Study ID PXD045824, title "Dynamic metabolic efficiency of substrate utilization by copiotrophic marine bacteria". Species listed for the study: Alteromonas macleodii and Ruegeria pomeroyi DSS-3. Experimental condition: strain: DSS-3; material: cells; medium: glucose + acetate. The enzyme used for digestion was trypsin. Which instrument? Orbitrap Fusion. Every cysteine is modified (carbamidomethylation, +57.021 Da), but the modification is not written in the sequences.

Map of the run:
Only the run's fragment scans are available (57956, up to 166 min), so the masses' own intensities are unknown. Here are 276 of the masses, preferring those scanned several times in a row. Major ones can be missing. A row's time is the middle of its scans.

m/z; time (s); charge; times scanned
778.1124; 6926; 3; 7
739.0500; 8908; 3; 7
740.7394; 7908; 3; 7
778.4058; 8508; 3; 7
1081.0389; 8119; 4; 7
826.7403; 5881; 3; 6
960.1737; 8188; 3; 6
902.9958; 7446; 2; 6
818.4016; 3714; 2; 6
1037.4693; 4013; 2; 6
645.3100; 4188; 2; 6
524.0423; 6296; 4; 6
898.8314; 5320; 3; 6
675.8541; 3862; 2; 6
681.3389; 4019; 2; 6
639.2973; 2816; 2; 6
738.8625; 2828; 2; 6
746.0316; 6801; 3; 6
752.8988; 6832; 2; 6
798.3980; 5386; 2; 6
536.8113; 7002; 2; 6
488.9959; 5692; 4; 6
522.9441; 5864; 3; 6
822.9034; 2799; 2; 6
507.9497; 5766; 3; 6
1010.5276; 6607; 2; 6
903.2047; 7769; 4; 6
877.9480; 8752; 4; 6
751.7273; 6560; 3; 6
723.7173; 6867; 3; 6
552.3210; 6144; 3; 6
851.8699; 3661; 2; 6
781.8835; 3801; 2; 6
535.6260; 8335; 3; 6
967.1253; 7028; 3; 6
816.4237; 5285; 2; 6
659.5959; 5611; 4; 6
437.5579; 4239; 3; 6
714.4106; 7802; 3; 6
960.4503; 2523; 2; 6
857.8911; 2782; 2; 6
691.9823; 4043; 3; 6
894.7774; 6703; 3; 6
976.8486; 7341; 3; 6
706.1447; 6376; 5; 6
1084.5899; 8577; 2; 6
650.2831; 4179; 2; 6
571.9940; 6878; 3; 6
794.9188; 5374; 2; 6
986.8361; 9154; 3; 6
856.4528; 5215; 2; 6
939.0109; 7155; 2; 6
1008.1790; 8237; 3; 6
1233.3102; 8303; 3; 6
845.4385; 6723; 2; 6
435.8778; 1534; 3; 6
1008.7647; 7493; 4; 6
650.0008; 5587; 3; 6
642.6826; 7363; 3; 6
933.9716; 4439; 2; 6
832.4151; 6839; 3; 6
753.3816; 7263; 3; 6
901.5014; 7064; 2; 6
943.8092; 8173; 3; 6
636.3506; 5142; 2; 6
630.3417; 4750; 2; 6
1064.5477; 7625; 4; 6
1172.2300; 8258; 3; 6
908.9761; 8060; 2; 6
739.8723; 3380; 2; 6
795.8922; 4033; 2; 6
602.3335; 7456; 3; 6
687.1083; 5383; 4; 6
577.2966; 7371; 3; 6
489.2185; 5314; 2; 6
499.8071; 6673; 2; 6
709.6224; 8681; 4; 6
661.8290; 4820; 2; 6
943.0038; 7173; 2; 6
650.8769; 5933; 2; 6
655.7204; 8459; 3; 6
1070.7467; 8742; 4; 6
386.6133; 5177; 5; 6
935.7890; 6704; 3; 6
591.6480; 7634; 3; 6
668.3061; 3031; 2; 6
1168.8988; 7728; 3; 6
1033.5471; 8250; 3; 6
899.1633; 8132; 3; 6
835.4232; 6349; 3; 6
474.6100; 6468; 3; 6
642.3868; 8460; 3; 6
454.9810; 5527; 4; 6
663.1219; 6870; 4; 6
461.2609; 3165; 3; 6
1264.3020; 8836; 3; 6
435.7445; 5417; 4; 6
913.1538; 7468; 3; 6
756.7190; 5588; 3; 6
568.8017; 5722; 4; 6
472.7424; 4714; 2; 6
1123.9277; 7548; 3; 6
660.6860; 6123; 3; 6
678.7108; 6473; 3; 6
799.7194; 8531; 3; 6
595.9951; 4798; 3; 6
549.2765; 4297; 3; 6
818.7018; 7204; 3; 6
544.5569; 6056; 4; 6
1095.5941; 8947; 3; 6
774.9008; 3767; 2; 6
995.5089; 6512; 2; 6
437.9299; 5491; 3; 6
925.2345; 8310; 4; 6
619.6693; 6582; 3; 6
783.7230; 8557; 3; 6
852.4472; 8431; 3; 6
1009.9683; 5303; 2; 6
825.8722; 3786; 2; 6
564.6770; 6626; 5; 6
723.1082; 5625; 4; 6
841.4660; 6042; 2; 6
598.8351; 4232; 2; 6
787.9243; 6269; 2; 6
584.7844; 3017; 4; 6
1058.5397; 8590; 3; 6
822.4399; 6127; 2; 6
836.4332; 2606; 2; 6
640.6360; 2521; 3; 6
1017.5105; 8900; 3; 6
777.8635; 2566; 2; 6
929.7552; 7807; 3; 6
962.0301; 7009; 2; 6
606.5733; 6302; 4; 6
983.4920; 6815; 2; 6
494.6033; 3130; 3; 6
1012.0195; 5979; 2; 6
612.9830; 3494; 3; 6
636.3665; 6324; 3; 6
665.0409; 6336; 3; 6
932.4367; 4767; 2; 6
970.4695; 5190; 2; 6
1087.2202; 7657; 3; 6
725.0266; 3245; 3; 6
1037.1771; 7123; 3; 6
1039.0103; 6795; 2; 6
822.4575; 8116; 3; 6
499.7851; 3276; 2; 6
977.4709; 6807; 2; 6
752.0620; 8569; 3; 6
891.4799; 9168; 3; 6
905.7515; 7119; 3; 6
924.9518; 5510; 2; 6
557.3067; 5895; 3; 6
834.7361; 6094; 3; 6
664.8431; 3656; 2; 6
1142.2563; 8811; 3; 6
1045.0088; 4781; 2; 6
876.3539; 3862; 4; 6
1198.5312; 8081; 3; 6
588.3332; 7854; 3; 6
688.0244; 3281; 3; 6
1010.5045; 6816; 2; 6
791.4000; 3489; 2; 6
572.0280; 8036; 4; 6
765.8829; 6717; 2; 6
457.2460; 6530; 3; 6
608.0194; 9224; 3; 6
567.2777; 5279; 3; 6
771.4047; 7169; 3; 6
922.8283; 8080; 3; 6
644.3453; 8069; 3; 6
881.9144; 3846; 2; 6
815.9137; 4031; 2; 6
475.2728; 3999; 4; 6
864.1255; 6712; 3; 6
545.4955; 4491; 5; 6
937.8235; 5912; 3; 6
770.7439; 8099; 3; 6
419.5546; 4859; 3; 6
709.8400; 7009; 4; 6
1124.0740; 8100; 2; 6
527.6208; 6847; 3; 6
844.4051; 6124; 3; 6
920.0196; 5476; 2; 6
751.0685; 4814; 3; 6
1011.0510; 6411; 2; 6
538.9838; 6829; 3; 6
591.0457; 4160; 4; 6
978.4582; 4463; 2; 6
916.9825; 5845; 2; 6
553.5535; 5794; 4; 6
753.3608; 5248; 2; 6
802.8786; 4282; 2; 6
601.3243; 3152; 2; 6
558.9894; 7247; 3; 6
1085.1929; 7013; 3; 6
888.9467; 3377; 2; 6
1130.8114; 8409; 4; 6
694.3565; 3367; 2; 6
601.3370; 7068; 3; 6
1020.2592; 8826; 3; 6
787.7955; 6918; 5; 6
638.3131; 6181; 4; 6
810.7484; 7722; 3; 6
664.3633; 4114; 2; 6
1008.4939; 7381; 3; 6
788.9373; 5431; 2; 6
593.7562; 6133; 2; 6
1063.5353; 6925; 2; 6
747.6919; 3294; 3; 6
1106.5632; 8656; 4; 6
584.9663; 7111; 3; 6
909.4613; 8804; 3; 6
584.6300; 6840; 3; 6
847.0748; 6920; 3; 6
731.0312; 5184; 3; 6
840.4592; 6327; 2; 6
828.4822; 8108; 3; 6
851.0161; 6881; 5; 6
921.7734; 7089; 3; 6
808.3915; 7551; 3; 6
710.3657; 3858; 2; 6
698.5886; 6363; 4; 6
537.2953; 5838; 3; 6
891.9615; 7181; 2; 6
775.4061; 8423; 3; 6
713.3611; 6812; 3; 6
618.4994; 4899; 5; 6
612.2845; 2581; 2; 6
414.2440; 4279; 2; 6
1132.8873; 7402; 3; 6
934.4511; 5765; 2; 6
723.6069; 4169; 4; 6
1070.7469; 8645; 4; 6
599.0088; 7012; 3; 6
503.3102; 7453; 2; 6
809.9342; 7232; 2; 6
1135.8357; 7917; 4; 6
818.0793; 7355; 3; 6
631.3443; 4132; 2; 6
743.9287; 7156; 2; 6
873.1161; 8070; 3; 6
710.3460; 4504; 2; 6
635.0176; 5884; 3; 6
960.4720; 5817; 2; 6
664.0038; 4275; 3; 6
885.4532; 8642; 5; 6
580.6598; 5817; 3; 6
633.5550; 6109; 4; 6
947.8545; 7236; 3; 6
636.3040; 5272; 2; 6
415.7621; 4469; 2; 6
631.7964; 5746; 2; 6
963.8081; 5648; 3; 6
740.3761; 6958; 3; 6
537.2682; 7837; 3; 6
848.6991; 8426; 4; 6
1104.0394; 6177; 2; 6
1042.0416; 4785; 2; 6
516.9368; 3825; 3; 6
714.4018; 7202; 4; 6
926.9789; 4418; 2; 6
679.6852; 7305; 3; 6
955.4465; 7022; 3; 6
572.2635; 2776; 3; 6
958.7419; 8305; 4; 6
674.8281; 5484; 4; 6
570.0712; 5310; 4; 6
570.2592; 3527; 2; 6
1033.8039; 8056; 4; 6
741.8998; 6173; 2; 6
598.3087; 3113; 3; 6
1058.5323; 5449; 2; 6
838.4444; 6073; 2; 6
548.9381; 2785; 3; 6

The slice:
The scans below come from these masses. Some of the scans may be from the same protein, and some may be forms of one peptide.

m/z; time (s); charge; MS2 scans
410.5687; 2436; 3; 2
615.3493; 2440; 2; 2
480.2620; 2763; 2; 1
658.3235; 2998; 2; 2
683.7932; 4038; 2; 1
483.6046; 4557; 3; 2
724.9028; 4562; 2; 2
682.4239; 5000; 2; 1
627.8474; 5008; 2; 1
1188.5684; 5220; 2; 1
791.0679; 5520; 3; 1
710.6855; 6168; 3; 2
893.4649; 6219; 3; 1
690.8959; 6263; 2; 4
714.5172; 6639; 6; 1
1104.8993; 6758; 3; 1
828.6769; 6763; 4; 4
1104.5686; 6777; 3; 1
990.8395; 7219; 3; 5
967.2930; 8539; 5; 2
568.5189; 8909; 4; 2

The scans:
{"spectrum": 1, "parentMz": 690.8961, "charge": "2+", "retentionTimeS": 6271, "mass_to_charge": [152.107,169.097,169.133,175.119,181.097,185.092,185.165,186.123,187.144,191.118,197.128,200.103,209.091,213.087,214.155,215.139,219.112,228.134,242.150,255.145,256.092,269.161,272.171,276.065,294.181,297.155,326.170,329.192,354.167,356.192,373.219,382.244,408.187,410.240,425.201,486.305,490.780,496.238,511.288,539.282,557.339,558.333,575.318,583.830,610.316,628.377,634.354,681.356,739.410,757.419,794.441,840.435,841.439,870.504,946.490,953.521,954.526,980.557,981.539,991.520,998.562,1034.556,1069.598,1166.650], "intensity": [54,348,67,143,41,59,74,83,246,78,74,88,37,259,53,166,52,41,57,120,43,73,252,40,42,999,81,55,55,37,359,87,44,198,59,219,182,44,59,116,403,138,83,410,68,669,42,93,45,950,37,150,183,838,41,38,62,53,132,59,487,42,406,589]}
Matched peaks: {"y1": 175.119, "y2": 272.171, "y3": 373.219, "y4": 486.305, "y5": 557.339, "y6": 628.377, "y7": 757.419, "y8": 870.504, "y9": 998.562, "y10": 1069.598, "y11": 1166.650, "y11^2": 583.830, "y12^2": 634.354, "b2": 215.139, "b5": 511.288, "y2-NH3": 255.145, "y3-NH3": 356.192, "y7-H2O": 739.410, "y9-H2O": 980.557, "y9-NH3": 981.539, "y9-H2O^2": 490.780, "y11-NH3^2": 575.318, "b2-H2O": 197.128, "b3-H2O": 294.181, "a2": 187.144, "int PA": 169.097, "int AQ": 200.103, "int QL-CO": 214.155, "int QL": 242.150, "int PAQ": 297.155, "int PAQL": 410.240, "int PAQLE": 539.282, "int PAQLEA": 610.316}
Rank 1: LTPAQLEAAITPR, firm, 99%
Protein: Aminotransferase (aspC-2, Q5LTZ6)

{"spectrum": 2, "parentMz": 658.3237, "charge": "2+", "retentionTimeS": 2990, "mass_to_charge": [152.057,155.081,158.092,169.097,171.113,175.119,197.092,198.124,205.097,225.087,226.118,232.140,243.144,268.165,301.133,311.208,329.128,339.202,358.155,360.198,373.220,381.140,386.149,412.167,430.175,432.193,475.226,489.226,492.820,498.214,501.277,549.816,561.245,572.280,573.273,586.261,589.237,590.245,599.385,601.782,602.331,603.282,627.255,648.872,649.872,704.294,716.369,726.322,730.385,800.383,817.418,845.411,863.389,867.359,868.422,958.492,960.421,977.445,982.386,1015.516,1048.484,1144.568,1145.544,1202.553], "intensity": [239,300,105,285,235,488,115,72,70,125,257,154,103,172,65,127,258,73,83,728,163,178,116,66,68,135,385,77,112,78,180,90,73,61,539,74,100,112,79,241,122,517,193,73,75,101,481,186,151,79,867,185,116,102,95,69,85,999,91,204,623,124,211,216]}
Matched peaks: {"y1": 175.119, "y2": 232.140, "y3": 360.198, "y4": 475.226, "y5": 603.282, "y6": 716.369, "y7": 817.418, "y8": 977.445, "y8^2": 489.226, "y9": 1048.484, "y10": 1145.544, "y10^2": 573.273, "y11": 1202.553, "y11^2": 601.782, "b2": 171.113, "b3": 268.165, "b4": 339.202, "y1-NH3": 158.092, "y5-NH3": 586.261, "y7-NH3": 800.383, "y8-NH3": 960.421, "a4": 311.208, "int GP": 155.081, "int PA": 169.097, "int GPA": 226.118, "int PAC": 329.128, "int GPAC": 386.149, "int PACT": 430.175}
Rank 1: IGPACTIQDQGR, firm, 99%
Protein: Urea amidolyase-like protein (SPO3660, Q5LMA3)
Looks chimeric with: AVEGLDQTGAPTR (2+), giving y3 373.220, y5 501.277, y7 730.385, y8 845.411, y9 958.492, y10 1015.516

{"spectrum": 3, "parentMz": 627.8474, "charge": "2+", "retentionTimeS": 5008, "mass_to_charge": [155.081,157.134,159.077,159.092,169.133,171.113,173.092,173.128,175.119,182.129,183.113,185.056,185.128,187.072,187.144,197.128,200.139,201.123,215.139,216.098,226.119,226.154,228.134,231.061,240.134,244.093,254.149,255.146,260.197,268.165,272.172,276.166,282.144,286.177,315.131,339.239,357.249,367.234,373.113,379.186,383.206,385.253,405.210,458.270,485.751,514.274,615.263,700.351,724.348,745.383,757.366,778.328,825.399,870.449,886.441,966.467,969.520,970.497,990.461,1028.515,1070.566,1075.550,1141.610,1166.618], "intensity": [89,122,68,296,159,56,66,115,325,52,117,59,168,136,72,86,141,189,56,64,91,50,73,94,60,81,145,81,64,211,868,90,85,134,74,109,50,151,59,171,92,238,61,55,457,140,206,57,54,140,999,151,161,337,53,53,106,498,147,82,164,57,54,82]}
Matched peaks: {"y1": 175.119, "y2": 272.172, "y3": 385.253, "y6": 757.366, "y6^2": 379.186, "y8": 969.520, "y9": 1070.566, "y10": 1141.610, "b2": 185.128, "b3": 286.177, "y2-NH3": 255.146, "b3-H2O": 268.165, "b4-H2O": 367.234, "a2": 157.134, "int AT-H2O": 155.081, "int AT": 173.092, "int TV-CO": 173.128, "int TV-H2O": 183.113, "int TV": 201.123}
Rank 1: IATVLPCDLPR, firm, 99%
Protein: Urea amidolyase-like protein (SPO3660, Q5LMA3)

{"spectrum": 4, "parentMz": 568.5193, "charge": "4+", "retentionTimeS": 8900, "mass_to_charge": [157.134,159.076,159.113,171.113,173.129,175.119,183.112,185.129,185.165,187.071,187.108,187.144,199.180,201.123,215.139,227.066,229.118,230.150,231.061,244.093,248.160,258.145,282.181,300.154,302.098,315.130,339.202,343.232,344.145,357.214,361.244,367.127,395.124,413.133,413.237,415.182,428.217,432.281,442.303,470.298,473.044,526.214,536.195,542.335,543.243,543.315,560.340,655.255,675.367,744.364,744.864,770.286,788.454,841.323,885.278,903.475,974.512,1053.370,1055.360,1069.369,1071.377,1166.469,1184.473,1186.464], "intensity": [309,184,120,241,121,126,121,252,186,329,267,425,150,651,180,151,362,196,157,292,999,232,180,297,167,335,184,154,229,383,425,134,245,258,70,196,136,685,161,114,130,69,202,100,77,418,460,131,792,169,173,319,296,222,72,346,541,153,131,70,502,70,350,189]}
Matched peaks: no ion series assigned
Rank 1: not identified

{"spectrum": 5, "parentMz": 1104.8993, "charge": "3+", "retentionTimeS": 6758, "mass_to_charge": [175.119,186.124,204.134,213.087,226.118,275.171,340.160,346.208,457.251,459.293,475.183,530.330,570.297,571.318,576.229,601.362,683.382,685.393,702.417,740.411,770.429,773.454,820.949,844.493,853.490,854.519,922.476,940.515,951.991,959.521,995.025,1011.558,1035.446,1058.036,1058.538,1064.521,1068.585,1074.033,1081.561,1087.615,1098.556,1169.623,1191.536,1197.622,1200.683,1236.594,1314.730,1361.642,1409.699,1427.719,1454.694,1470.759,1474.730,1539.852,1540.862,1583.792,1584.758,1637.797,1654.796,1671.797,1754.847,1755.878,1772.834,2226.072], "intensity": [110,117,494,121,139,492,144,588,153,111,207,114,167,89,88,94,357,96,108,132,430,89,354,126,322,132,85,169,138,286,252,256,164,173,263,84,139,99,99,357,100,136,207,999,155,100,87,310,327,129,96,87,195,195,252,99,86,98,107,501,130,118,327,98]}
Matched peaks: {"y2": 204.134, "y3": 275.171, "y4": 346.208, "y5": 459.293, "y6": 530.330, "y7": 601.362, "y8": 702.417, "y9": 773.454, "y10": 844.493, "y11": 959.521, "y12": 1087.615, "y13": 1200.683, "y14": 1314.730, "y16": 1539.852, "y16^2": 770.429, "y17^2": 820.949, "y19^2": 951.991, "y21^2": 1058.036, "b6": 570.297, "b7": 683.382, "b8": 740.411, "b9": 853.490, "b10": 940.515, "b11": 1011.558, "b12": 1068.585, "b13": 1197.622, "b15": 1409.699, "b17": 1671.797, "b18": 1772.834, "y2-H2O": 186.124, "y8-NH3": 685.393, "y22-H2O": 2226.072, "y32-NH3^2": 1583.792, "b17-NH3": 1654.796, "b18-H2O": 1754.847, "b30-H2O^2": 1474.730, "a13": 1169.623, "parent-H2O^3": 1098.556, "int PD": 213.087, "int PQ": 226.118, "int PQN": 340.160, "int PDFD": 475.183, "int PDFDT": 576.229, "y21^2 isotope": 1058.538, "y16 isotope": 1540.862}
Rank 1: AGGRDIIGLSAGEPDFDTPQNIKDAATAAIAAGK selected as M+1, firm, 99%
Protein: Aminotransferase (aspC-2, Q5LTZ6)

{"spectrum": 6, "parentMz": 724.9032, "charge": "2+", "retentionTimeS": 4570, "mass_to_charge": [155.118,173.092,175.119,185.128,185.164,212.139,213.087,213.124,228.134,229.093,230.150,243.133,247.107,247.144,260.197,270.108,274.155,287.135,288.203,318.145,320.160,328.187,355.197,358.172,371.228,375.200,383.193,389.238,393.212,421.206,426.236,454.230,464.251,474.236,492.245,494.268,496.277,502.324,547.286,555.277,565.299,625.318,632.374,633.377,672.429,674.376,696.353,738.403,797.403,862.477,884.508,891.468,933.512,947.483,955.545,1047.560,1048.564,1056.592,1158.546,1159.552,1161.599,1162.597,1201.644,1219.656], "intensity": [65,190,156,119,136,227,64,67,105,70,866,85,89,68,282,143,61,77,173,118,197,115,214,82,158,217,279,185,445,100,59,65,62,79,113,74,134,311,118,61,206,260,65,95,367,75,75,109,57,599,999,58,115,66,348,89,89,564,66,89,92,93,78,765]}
Matched peaks: {"y2": 260.197, "y3": 389.238, "y4": 502.324, "y6": 672.429, "y8": 884.508, "y9": 955.545, "y10": 1056.592, "y11": 1219.656, "y12^2": 674.376, "b2": 230.150, "b3": 393.212, "b5": 565.299, "b9": 947.483, "y3-H2O": 371.228, "y11-H2O": 1201.644, "b2-H2O": 212.139, "b2-NH3": 213.124, "b3-H2O": 375.200, "b5-H2O": 547.286, "int TA": 173.092, "int PD": 213.087, "int IE": 243.133, "int PDG": 270.108, "int PDGI": 383.193, "int KYTA": 464.251, "int PDGII": 496.277, "int PDGIIE": 625.318}
Rank 1: TKYTAPDGIIELK, firm, 99%
Protein: Aminotransferase (aspC-2, Q5LTZ6)

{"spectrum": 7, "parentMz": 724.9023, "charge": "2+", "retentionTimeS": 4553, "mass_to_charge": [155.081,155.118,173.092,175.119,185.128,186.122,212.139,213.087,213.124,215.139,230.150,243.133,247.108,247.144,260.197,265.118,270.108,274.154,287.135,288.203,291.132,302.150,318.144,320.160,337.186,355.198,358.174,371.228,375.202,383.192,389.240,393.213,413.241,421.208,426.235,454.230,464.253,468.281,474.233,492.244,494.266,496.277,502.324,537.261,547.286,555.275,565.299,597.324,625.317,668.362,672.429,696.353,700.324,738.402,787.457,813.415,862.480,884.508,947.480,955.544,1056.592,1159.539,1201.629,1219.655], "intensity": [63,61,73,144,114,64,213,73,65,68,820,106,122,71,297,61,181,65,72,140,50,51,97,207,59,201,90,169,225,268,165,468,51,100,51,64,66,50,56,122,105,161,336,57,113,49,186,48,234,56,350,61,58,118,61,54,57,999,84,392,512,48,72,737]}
Same precursor as scan 6 and at about the same time. The peaks in common include scan 6's y2, y3, y4, y6, y8, y9, y10 and y11.
Matched peaks: {"y2": 260.197, "y3": 389.240, "y4": 502.324, "y6": 672.429, "y7": 787.457, "y8": 884.508, "y9": 955.544, "y10": 1056.592, "y11": 1219.655, "b2": 230.150, "b3": 393.213, "b5": 565.299, "b9": 947.480, "y3-H2O": 371.228, "b2-H2O": 212.139, "b2-NH3": 213.124, "b3-H2O": 375.202, "b5-H2O": 547.286, "int TA-H2O": 155.081, "int TA": 173.092, "int PD": 213.087, "int IE-CO": 215.139, "int IE": 243.133, "int YT-H2O": 247.108, "int YT": 265.118, "int PDG": 270.108, "int PDGI": 383.192, "int GIIE": 413.241, "int KYTA": 464.253, "int PDGII": 496.277, "int PDGIIE": 625.317}
Rank 1: TKYTAPDGIIELK, firm, 99%
Protein: Aminotransferase (aspC-2, Q5LTZ6)

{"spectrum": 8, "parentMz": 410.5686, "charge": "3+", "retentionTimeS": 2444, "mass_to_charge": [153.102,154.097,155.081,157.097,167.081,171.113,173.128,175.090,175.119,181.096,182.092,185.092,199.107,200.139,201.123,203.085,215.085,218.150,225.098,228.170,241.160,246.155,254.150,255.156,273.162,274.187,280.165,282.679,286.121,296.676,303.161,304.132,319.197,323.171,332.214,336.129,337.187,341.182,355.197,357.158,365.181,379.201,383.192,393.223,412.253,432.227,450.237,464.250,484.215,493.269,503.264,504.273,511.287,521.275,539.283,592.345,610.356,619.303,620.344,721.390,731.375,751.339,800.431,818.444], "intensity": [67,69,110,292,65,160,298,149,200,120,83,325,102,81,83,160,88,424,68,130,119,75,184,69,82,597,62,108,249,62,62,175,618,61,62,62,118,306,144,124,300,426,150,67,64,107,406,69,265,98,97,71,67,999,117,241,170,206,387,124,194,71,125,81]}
Matched peaks: {"y2": 218.150, "y3": 319.197, "y4": 450.237, "y5": 521.275, "y6": 620.344, "y7": 721.390, "y8": 818.444, "b2": 228.170, "b4": 412.253, "b5^2": 255.156, "b6": 610.356, "y2-H2O": 200.139, "y2-NH3": 201.123, "y4-H2O": 432.227, "y5-H2O": 503.264, "y8-H2O": 800.431, "b5-H2O^2": 246.155, "b6-H2O": 592.345, "b6-H2O^2": 296.676, "int AMT-H2O": 286.121, "int AMT": 304.132, "int PSPT": 383.192}
Rank 1: VKPSPTVAMTAK, firm, 99%
Protein: Aminotransferase (aspC-2, Q5LTZ6)

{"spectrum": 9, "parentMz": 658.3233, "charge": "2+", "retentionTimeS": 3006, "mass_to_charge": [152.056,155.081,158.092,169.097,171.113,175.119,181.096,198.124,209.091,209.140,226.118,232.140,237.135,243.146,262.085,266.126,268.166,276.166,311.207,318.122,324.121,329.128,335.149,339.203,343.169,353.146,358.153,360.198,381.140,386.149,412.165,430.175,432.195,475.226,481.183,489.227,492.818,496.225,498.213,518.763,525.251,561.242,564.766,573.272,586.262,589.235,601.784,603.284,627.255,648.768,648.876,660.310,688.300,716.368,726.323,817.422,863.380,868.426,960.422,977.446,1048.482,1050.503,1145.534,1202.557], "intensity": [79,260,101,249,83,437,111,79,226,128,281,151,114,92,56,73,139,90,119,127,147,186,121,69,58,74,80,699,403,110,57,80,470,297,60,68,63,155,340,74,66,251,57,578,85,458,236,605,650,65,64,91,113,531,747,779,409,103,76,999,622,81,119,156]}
The same precursor as scan 2 and at about the same time. Recurring here: that scan's y7, y8, y8^2, y9, y10, y10^2, y11 and y11^2.
Matched peaks: {"y1": 175.119, "y2": 232.140, "y3": 360.198, "y4": 475.226, "y5": 603.284, "y6": 716.368, "y7": 817.422, "y8": 977.446, "y8^2": 489.227, "y9": 1048.482, "y10": 1145.534, "y10^2": 573.272, "y11": 1202.557, "y11^2": 601.784, "b2": 171.113, "b3": 268.166, "b4": 339.203, "y1-NH3": 158.092, "y3-NH3": 343.169, "y5-NH3": 586.262, "y8-NH3": 960.422, "a4": 311.207, "int GP": 155.081, "int PA": 169.097, "int GPA": 226.118, "int CT": 262.085, "int PAC": 329.128, "int GPAC": 386.149, "int PACT": 430.175}
Rank 1: IGPACTIQDQGR, firm, 99%
Protein: Urea amidolyase-like protein (SPO3660, Q5LMA3)

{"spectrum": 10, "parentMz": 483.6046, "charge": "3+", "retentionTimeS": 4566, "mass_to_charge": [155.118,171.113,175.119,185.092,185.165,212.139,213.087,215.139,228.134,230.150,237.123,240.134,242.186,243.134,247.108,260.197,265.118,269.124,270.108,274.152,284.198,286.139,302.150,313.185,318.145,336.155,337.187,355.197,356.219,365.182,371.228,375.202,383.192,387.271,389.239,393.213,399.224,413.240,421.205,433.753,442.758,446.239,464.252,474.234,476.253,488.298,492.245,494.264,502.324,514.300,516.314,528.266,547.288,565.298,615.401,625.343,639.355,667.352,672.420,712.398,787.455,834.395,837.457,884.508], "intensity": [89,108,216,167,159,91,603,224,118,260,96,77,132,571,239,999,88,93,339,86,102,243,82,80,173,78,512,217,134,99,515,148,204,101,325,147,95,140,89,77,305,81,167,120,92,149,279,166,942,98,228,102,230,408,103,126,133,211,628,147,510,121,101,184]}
Same neutral mass as scan 6, at another charge and at about the same time. Recurring here: that scan's b2, b3, b5, y2, y3, y4 and y8.
Matched peaks: {"y2": 260.197, "y3": 389.239, "y4": 502.324, "y5": 615.401, "y7": 787.455, "y8": 884.508, "y8^2": 442.758, "b2": 230.150, "b3": 393.213, "b4": 494.264, "b5": 565.298, "b8": 834.395, "y2-H2O": 242.186, "y3-H2O": 371.228, "y8-H2O^2": 433.753, "b2-H2O": 212.139, "b3-H2O": 375.202, "b4-H2O": 476.253, "b5-H2O": 547.288, "int GI": 171.113, "int PD-CO": 185.092, "int PD": 213.087, "int IE-CO": 215.139, "int YT-CO": 237.123, "int IE": 243.134, "int YT-H2O": 247.108, "int YT": 265.118, "int PDG": 270.108, "int GII": 284.198, "int DGI": 286.139, "int YTA-H2O": 318.145, "int YTA": 336.155, "int IIE": 356.219, "int PDGI": 383.192, "int DGII": 399.224, "int GIIE": 413.240, "int KYTA": 464.252}
Rank 1: TKYTAPDGIIELK, firm, 99%
Protein: Aminotransferase (aspC-2, Q5LTZ6)

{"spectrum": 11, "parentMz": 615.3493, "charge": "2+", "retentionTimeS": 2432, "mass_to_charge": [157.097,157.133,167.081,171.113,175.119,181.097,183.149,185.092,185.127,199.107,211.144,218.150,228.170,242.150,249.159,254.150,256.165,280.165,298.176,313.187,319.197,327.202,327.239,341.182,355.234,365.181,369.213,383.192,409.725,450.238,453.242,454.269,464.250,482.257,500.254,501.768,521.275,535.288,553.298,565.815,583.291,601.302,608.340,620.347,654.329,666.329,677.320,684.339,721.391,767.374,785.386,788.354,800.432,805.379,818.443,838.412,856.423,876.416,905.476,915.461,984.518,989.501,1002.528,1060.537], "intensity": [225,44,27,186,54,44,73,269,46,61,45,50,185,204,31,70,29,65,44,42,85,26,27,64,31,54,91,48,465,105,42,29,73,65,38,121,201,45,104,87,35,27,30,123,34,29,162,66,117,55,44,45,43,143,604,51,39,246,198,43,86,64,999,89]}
The same neutral mass as scan 8, in a different charge state and at about the same time. Shared peaks include that scan's b2, y2, y3, y4, y5, y6, y7 and y8.
Matched peaks: {"y2": 218.150, "y3": 319.197, "y4": 450.238, "y5": 521.275, "y6": 620.347, "y7": 721.391, "y8": 818.443, "y8^2": 409.725, "y9": 905.476, "y9^2": 453.242, "y10": 1002.528, "y10^2": 501.768, "y11^2": 565.815, "b2": 228.170, "y8-H2O": 800.432, "y10-H2O": 984.518, "b2-NH3": 211.144, "int PS-CO": 157.097, "int PS-H2O": 167.081, "int VA": 171.113, "int PT-H2O": 181.097, "int PS": 185.092, "int PT": 199.107, "int PTV-H2O": 280.165, "int PTV": 298.176, "int KPS": 313.187, "int PTVA": 369.213, "int PSPT": 383.192, "int PSPTV": 482.257, "int PTVAM": 500.254, "int PSPTVA": 553.298, "int PTVAMT": 601.302}
Rank 1: VKPSPTVAMTAK, firm, 99%
Protein: Aminotransferase (aspC-2, Q5LTZ6)

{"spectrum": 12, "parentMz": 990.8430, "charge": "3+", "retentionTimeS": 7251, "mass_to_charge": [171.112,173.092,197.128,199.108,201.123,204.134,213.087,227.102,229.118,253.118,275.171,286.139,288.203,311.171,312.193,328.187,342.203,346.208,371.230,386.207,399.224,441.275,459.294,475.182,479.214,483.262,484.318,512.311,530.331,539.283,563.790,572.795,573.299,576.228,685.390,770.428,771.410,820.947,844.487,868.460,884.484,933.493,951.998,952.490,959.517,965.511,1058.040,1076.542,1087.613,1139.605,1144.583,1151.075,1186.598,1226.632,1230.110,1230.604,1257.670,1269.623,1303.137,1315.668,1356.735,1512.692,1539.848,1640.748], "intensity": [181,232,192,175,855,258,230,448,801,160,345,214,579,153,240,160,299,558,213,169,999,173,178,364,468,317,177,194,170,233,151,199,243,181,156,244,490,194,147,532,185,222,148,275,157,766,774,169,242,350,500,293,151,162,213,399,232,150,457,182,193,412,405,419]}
Matched peaks: {"y2": 204.134, "y3": 275.171, "y4": 346.208, "y5": 459.294, "y6": 530.331, "y10": 844.487, "y11": 959.517, "y12": 1087.613, "y16": 1539.848, "y16^2": 770.428, "y17^2": 820.947, "y19^2": 951.998, "y21^2": 1058.040, "y23^2": 1151.075, "y24^2": 1186.598, "y25^2": 1230.110, "b2": 229.118, "b3": 342.203, "b4": 399.224, "b5": 512.311, "y8-NH3": 685.390, "a2": 201.123, "a4": 371.230, "int PDFD": 475.182, "int PDFDT": 576.228, "y25^2 isotope": 1230.604}
Rank 1: DIIGLSAGEPDFDTPQNIKDAATAAIAAGK, firm, 99%
Protein: Aminotransferase (aspC-2, Q5LTZ6)
Looks chimeric with: TATGELKGSGIELVPCDNLVDRIWQDQPPPPMEAVK (4+), giving b2 173.092, y7 771.410, y8 868.460, y9 965.511, b12 1144.583, b13 1257.670, b14 1356.735

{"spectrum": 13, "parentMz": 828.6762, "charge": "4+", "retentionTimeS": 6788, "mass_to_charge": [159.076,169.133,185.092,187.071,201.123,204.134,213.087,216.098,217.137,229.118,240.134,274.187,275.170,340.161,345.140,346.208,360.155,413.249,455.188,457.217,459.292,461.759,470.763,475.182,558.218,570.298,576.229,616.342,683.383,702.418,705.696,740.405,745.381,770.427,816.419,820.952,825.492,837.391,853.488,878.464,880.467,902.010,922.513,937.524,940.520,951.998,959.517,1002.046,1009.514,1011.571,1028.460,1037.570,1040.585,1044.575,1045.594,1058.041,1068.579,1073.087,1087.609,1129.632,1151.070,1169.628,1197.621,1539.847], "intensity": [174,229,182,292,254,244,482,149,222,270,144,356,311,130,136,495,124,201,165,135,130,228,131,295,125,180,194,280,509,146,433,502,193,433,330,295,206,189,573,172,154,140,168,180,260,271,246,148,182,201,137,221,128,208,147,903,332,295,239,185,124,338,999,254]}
Compared with scan 12, this peptide measures about 341.17 Da heavier. Shared peaks include that scan's y11, y12, y16, y16^2, y17^2, y19^2, y21^2 and y23^2. Shifted by that mass: that scan's b2 to 570.298 (b6 here), b3 to 683.383 (b7 here), b4 to 740.405 (b8 here), b5 to 853.488 (b9 here).
Matched peaks: {"y2": 204.134, "y3": 275.170, "y4": 346.208, "y5": 459.292, "y8": 702.418, "y11": 959.517, "y12": 1087.609, "y16": 1539.847, "y16^2": 770.427, "y17^2": 820.952, "y18^2": 878.464, "y19^2": 951.998, "y20^2": 1009.514, "y21^2": 1058.041, "y21^3": 705.696, "y23^2": 1151.070, "b5": 457.217, "b6": 570.298, "b7": 683.383, "b8": 740.405, "b9": 853.488, "b10": 940.520, "b10^2": 470.763, "b12": 1068.579, "b13": 1197.621, "b10-H2O": 922.513, "b10-H2O^2": 461.759, "a9": 825.492, "a12": 1040.585, "a13": 1169.628, "int SA": 159.076, "int PD-CO": 185.092, "int GE": 187.071, "int LS": 201.123, "int PD": 213.087, "int SAG": 216.098, "int DI": 229.118, "int PQN": 340.161, "int SAGE": 345.140, "int PDF": 360.155, "int PDFD": 475.182, "int PDFDT": 576.229}
Rank 1: AGGRDIIGLSAGEPDFDTPQNIKDAATAAIAAGK, firm, 99%
Protein: Aminotransferase (aspC-2, Q5LTZ6)

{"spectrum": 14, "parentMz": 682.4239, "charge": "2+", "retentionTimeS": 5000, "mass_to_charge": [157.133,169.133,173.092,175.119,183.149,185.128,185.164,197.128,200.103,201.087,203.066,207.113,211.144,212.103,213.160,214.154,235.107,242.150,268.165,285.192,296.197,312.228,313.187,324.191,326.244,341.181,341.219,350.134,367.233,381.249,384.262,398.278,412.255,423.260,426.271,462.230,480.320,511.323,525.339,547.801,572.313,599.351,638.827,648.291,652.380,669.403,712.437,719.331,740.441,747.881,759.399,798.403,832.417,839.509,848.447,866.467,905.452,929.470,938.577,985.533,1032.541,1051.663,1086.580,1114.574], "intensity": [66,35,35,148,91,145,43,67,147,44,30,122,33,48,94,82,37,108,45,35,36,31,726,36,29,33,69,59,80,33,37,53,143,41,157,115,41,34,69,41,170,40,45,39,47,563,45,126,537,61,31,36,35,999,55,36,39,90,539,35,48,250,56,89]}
Matched peaks: {"y1": 175.119, "y6": 669.403, "y7": 740.441, "y8": 839.509, "y9": 938.577, "y10": 1051.663, "b2": 185.128, "b3": 313.187, "b4": 426.271, "b5": 525.339, "y6-NH3": 652.380, "a2": 157.133, "a3": 285.192, "a4": 398.278, "int PV-CO": 169.133, "int LV-CO": 185.164, "int PV": 197.128, "int AQ": 200.103, "int LV": 213.160, "int QL-CO": 214.154, "int QL": 242.150, "int VAP": 268.165, "int PVV": 296.197, "int LVV": 312.228, "int QLV": 341.219, "int VVAP": 367.233, "int AQLV": 412.255}
Rank 1: IAQLVVAPVVQAR, firm, 99%
Protein: Deoxyuridine 5'-triphosphate nucleotidohydrolase (dut, Q5LWD3)

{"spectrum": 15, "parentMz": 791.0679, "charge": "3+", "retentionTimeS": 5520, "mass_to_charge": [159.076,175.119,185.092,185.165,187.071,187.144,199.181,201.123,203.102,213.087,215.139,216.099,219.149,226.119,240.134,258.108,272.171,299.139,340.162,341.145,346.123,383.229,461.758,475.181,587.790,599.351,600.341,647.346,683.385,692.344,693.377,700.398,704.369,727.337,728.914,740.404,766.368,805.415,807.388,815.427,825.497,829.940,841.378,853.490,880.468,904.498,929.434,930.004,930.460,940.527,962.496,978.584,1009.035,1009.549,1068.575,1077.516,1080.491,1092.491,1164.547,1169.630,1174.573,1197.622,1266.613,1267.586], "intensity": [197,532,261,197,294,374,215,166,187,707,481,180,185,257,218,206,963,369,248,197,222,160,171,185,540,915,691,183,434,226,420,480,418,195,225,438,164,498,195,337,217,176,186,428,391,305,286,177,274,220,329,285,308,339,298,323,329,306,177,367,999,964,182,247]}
Against scan 13, the neutral mass is about 940.49 Da lighter. The peaks in common include that scan's b7, b8, b9, b10, b12 and b13. Shifted by that mass, divided by the ion's charge: that scan's y16 to 599.351 (y5 here), y21^2 to 587.790 (y10^2 here).
Matched peaks: {"y5": 599.351, "y6": 700.398, "y7": 815.427, "y8": 962.496, "y9": 1077.516, "y10": 1174.573, "y10^2": 587.790, "b7": 683.385, "b8": 740.404, "b9": 853.490, "b10": 940.527, "b12": 1068.575, "b13": 1197.622, "y15-H2O^2": 807.388, "b10-H2O^2": 461.758, "a9": 825.497, "a13": 1169.630, "int SAG": 216.099, "int AGE": 258.108, "int PQN": 340.162, "int PDFD": 475.181}
Rank 1: AGGRDIIGLSAGEPDFDTPQNIK, firm, 99%
Protein: Aminotransferase (aspC-2, Q5LTZ6)

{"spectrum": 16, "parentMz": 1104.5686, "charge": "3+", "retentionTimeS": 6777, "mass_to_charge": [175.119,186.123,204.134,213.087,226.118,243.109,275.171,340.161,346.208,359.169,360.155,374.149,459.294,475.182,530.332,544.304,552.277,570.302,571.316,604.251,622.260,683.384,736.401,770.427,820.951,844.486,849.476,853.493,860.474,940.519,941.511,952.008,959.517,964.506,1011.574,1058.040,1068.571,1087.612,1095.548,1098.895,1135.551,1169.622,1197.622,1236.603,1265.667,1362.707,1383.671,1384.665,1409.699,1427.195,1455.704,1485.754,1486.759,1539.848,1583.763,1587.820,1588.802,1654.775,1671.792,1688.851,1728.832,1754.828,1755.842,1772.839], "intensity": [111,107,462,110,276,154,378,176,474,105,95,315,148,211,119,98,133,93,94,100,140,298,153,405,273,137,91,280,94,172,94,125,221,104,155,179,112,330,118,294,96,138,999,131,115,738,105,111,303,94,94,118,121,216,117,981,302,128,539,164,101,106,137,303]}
The same neutral mass as scan 13, at another charge and at about the same time. The peaks in common include that scan's y5, y11, y12, y16, y16^2, y17^2, y19^2 and y21^2.
Matched peaks: {"y2": 204.134, "y3": 275.171, "y4": 346.208, "y5": 459.294, "y6": 530.332, "y10": 844.486, "y11": 959.517, "y12": 1087.612, "y12^2": 544.304, "y16": 1539.848, "y16^2": 770.427, "y17^2": 820.951, "y19^2": 952.008, "y21^2": 1058.040, "y30^2": 1485.754, "b6": 570.302, "b7": 683.384, "b9": 853.493, "b10": 940.519, "b12": 1068.571, "b13": 1197.622, "b15": 1409.699, "b17": 1671.792, "b18": 1772.839, "b29^2": 1427.195, "y2-H2O": 186.123, "y11-H2O": 941.511, "y28-H2O^2": 1362.707, "b17-NH3": 1654.775, "b18-H2O": 1754.828, "a13": 1169.622, "parent-NH3^3": 1098.895, "int PD": 213.087, "int PQ": 226.118, "int QN": 243.109, "int PQN": 340.161, "int PDF": 360.155, "int PDFD": 475.182, "b18-H2O isotope": 1755.842}
Rank 1: AGGRDIIGLSAGEPDFDTPQNIKDAATAAIAAGK, firm, 99%
Protein: Aminotransferase (aspC-2, Q5LTZ6)

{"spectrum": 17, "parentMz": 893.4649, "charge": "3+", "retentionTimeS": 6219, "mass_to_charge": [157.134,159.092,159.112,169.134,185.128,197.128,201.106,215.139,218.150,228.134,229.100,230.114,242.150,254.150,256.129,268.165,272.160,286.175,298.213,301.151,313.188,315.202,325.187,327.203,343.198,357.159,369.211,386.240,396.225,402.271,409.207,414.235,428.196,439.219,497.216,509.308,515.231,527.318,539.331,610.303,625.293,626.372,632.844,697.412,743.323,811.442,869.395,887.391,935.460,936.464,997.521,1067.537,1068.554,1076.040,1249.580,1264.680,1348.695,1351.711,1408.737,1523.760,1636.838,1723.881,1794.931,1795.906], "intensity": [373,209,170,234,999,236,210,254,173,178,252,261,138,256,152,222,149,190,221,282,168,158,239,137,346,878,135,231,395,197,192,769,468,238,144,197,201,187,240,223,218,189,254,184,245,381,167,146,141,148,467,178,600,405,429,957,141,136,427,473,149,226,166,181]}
Matched peaks: {"y2": 218.150, "y4": 402.271, "y5": 539.331, "y8": 811.442, "y9": 997.521, "y10": 1068.554, "y12": 1264.680, "y12^2": 632.844, "y13": 1351.711, "y14": 1408.737, "y15": 1523.760, "y16": 1636.838, "y17": 1723.881, "y21^2": 1076.040, "b2": 185.128, "b3": 298.213, "b6": 527.318, "b6-H2O": 509.308, "a2": 157.134, "int PV-CO": 169.134, "int PV": 197.128, "int PM-CO": 201.106, "int LT": 215.139, "int PM": 229.100, "int TGA": 230.114, "int LTG-H2O": 254.150, "int PVA": 268.165, "int LTG": 272.160, "int ALT": 286.175, "int ALTG": 343.198, "int PMQ": 357.159, "int APMQ": 428.196, "int PMQAS": 515.231, "imm(W)": 159.092}
Rank 1: IALTGAPMQASIDGSPVAWNASHALAK selected as M+1, firm, 99%
Protein: Urea amidolyase-like protein (SPO3660, Q5LMA3)

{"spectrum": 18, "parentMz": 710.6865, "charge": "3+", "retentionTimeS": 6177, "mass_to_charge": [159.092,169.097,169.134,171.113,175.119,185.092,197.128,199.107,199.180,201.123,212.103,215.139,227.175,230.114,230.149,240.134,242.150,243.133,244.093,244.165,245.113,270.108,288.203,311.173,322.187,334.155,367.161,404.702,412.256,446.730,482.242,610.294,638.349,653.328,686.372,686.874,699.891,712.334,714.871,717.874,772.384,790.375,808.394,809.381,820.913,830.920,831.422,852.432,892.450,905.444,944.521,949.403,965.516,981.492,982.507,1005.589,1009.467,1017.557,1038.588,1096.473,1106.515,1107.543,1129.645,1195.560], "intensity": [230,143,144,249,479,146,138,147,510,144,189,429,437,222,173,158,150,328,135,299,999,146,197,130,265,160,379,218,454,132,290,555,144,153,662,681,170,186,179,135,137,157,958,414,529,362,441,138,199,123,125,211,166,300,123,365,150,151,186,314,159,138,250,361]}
Matched peaks: {"y1": 175.119, "y6": 610.294, "y8": 808.394, "y8^2": 404.702, "y10": 1009.467, "y11": 1106.515, "b2": 230.149, "y8-H2O": 790.375, "int TGA-H2O": 212.103, "int TGA": 230.114, "imm(W)": 159.092}
Rank 1: TKWFIFNSPSNPTGAGYSR, good, 90%
Protein: Aminotransferase (aspC-2, Q5LTZ6)

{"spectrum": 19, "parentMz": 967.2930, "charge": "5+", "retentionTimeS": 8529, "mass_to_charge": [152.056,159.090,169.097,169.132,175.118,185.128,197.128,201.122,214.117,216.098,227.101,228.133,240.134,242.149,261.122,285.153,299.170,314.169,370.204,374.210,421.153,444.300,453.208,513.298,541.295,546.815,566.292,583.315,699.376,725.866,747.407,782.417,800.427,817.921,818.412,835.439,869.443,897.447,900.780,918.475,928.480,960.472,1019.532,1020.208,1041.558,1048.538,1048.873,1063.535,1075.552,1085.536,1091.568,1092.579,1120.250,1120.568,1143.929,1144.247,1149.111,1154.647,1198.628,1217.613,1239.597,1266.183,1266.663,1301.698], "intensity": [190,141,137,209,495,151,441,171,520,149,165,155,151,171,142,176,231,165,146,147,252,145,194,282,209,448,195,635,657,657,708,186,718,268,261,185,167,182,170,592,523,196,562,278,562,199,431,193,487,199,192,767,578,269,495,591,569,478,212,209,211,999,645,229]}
Matched peaks: no ion series assigned
Rank 1: not identified

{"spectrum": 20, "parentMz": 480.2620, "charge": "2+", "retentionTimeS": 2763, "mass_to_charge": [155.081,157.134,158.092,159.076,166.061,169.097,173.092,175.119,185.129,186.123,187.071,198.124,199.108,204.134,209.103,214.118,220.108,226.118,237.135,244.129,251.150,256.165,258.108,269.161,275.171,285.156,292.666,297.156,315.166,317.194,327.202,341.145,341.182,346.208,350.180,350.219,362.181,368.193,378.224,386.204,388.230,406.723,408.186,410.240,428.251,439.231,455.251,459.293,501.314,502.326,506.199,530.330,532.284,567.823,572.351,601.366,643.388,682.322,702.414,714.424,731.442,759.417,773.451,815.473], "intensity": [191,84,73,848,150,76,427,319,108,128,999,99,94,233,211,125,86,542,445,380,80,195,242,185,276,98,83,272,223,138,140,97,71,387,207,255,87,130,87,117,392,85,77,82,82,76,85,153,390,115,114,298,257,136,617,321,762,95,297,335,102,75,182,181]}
Relative to scan 12, this peptide measures about 2011.00 Da lighter. Recurring here: scan 12's y2, y3, y4, y5 and y6.
Matched peaks: {"y2": 204.134, "y3": 275.171, "y4": 346.208, "y5": 459.293, "y6": 530.330, "y7": 601.366, "y8": 702.414, "y9": 773.451, "b2": 187.071, "b3": 258.108, "y2-H2O": 186.123, "y9-H2O^2": 378.224, "b4-H2O": 341.145, "a2": 159.076, "int AAT-H2O": 226.118, "int AAT": 244.129, "int AAI": 256.165, "int AATA": 315.166, "int AAIA": 327.202}
Rank 1: DAATAAIAAGK, firm, 99%
Protein: Aminotransferase (aspC-2, Q5LTZ6)

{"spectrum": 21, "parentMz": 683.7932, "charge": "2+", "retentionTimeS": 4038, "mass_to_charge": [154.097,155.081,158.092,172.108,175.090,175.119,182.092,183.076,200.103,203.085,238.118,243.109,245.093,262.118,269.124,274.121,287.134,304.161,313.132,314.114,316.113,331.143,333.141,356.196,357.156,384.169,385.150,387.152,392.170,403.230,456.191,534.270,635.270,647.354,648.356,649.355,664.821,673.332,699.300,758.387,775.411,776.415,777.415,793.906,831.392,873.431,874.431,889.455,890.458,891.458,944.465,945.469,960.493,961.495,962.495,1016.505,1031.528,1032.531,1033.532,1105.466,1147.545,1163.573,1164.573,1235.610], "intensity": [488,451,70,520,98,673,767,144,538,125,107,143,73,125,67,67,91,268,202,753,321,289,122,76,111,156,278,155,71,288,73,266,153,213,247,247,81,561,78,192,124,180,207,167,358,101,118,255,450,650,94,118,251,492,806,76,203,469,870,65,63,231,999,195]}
Matched peaks: {"y1": 175.119, "y3": 392.170, "y5": 635.270, "y7": 831.392, "y9": 1105.466, "b2": 262.118, "y1-NH3": 158.092, "b2-NH3": 245.093}
Rank 1: FNNCPVGWGCR, good, 90%
Protein: Glycine betaine/proline ABC transporter, periplasmic glycine betaine/proline-binding protein (SPO2441, Q5LQP7)

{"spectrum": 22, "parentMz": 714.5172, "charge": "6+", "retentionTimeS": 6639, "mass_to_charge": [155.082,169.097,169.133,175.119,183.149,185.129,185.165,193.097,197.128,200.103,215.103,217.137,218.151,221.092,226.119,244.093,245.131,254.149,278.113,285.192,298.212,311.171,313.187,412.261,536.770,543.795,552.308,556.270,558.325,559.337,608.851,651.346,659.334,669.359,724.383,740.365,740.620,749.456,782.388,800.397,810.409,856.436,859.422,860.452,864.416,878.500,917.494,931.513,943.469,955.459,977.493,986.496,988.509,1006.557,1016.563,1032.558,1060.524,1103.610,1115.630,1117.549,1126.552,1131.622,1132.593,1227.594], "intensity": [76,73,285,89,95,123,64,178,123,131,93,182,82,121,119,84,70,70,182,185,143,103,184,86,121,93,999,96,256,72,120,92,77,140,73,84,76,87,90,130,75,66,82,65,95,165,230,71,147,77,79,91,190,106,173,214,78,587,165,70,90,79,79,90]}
Matched peaks: no ion series assigned
Rank 1: unknown

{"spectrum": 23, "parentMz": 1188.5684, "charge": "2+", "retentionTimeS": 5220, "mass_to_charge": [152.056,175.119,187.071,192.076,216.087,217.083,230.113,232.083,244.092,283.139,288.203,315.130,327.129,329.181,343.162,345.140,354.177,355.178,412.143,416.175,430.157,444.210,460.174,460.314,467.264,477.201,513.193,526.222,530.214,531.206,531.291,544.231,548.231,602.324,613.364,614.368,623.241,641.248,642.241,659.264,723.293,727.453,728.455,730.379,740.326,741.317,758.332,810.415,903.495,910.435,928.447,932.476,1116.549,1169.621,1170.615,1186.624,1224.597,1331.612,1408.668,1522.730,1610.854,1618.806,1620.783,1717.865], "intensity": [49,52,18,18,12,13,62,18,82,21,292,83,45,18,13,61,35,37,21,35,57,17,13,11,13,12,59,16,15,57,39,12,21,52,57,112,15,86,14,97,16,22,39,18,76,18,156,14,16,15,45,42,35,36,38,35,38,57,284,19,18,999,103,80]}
Matched peaks: {"y1": 175.119, "y2": 288.203, "y5": 531.291, "y6": 602.324, "y8": 730.379, "y10": 932.476, "y12": 1224.597, "y14": 1408.668, "y16": 1618.806, "y17": 1717.865, "b2": 187.071, "b3": 244.092, "b4": 315.130, "b5": 430.157, "b6": 531.206, "b7": 659.264, "b8": 758.332, "b5-H2O": 412.143, "b6-H2O": 513.193, "b7-H2O": 641.248, "b7-NH3": 642.241, "b8-H2O": 740.326, "int DT": 217.083, "int TQ": 230.113, "int DTQ-H2O": 327.129, "int TQV": 329.181, "int DTQ": 345.140, "int ADTQ": 416.175, "int DTQV": 444.210, "int PSYE": 477.201}
Rank 1: DAGADTQVPLPSYETTGAAGADIR, firm, 99%
Protein: Deoxyuridine 5'-triphosphate nucleotidohydrolase (dut, Q5LWD3)

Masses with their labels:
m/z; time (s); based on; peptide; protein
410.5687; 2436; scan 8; VKPSPTVAMTAK; aspC-2
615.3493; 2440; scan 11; VKPSPTVAMTAK; aspC-2
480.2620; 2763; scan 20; DAATAAIAAGK; aspC-2
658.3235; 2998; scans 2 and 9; IGPACTIQDQGR; Urea amidolyase-like protein (Q5LMA3)
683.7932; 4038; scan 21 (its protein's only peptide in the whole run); FNNCPVGWGCR; Glycine betaine/proline ABC transporter, periplasmic glycine betaine/proline-binding protein (Q5LQP7) (rests on one peptide)
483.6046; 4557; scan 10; TKYTAPDGIIELK; aspC-2
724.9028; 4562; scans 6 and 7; TKYTAPDGIIELK; aspC-2
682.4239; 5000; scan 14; IAQLVVAPVVQAR; dut
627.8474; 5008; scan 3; IATVLPCDLPR; Urea amidolyase-like protein (Q5LMA3)
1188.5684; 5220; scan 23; DAGADTQVPLPSYETTGAAGADIR; dut
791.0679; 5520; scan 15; AGGRDIIGLSAGEPDFDTPQNIK; aspC-2
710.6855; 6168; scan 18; TKWFIFNSPSNPTGAGYSR; aspC-2
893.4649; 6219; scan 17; IALTGAPMQASIDGSPVAWNASHALAK selected as M+1; Urea amidolyase-like protein (Q5LMA3)
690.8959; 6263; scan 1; LTPAQLEAAITPR; aspC-2
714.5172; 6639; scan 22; unassigned; -
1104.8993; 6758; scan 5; AGGRDIIGLSAGEPDFDTPQNIKDAATAAIAAGK selected as M+1; aspC-2
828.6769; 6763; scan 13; AGGRDIIGLSAGEPDFDTPQNIKDAATAAIAAGK; aspC-2
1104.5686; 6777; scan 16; AGGRDIIGLSAGEPDFDTPQNIKDAATAAIAAGK; aspC-2
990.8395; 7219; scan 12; DIIGLSAGEPDFDTPQNIKDAATAAIAAGK; aspC-2
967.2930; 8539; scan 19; unassigned; -
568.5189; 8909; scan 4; unassigned; -

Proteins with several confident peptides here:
- Scans 1, 5, 6, 7, 8, 10, 11, 12, 13, 15, 16, 18 and 20: 8 peptides of Aminotransferase (aspC-2, Q5LTZ6). These scans cover residues 11-22, 28-74 and 152-183 of its 400 residues.
- Scans 2, 3, 9 and 17: 3 peptides of Urea amidolyase-like protein (SPO3660, Q5LMA3). These scans cover residues 8-19, 71-97 and 257-267 of its 332 residues.
- Scans 14 and 23: 2 peptides of Deoxyuridine 5'-triphosphate nucleotidohydrolase (dut, Q5LWD3). These scans cover residues 9-32 and 116-128 of its 151 residues.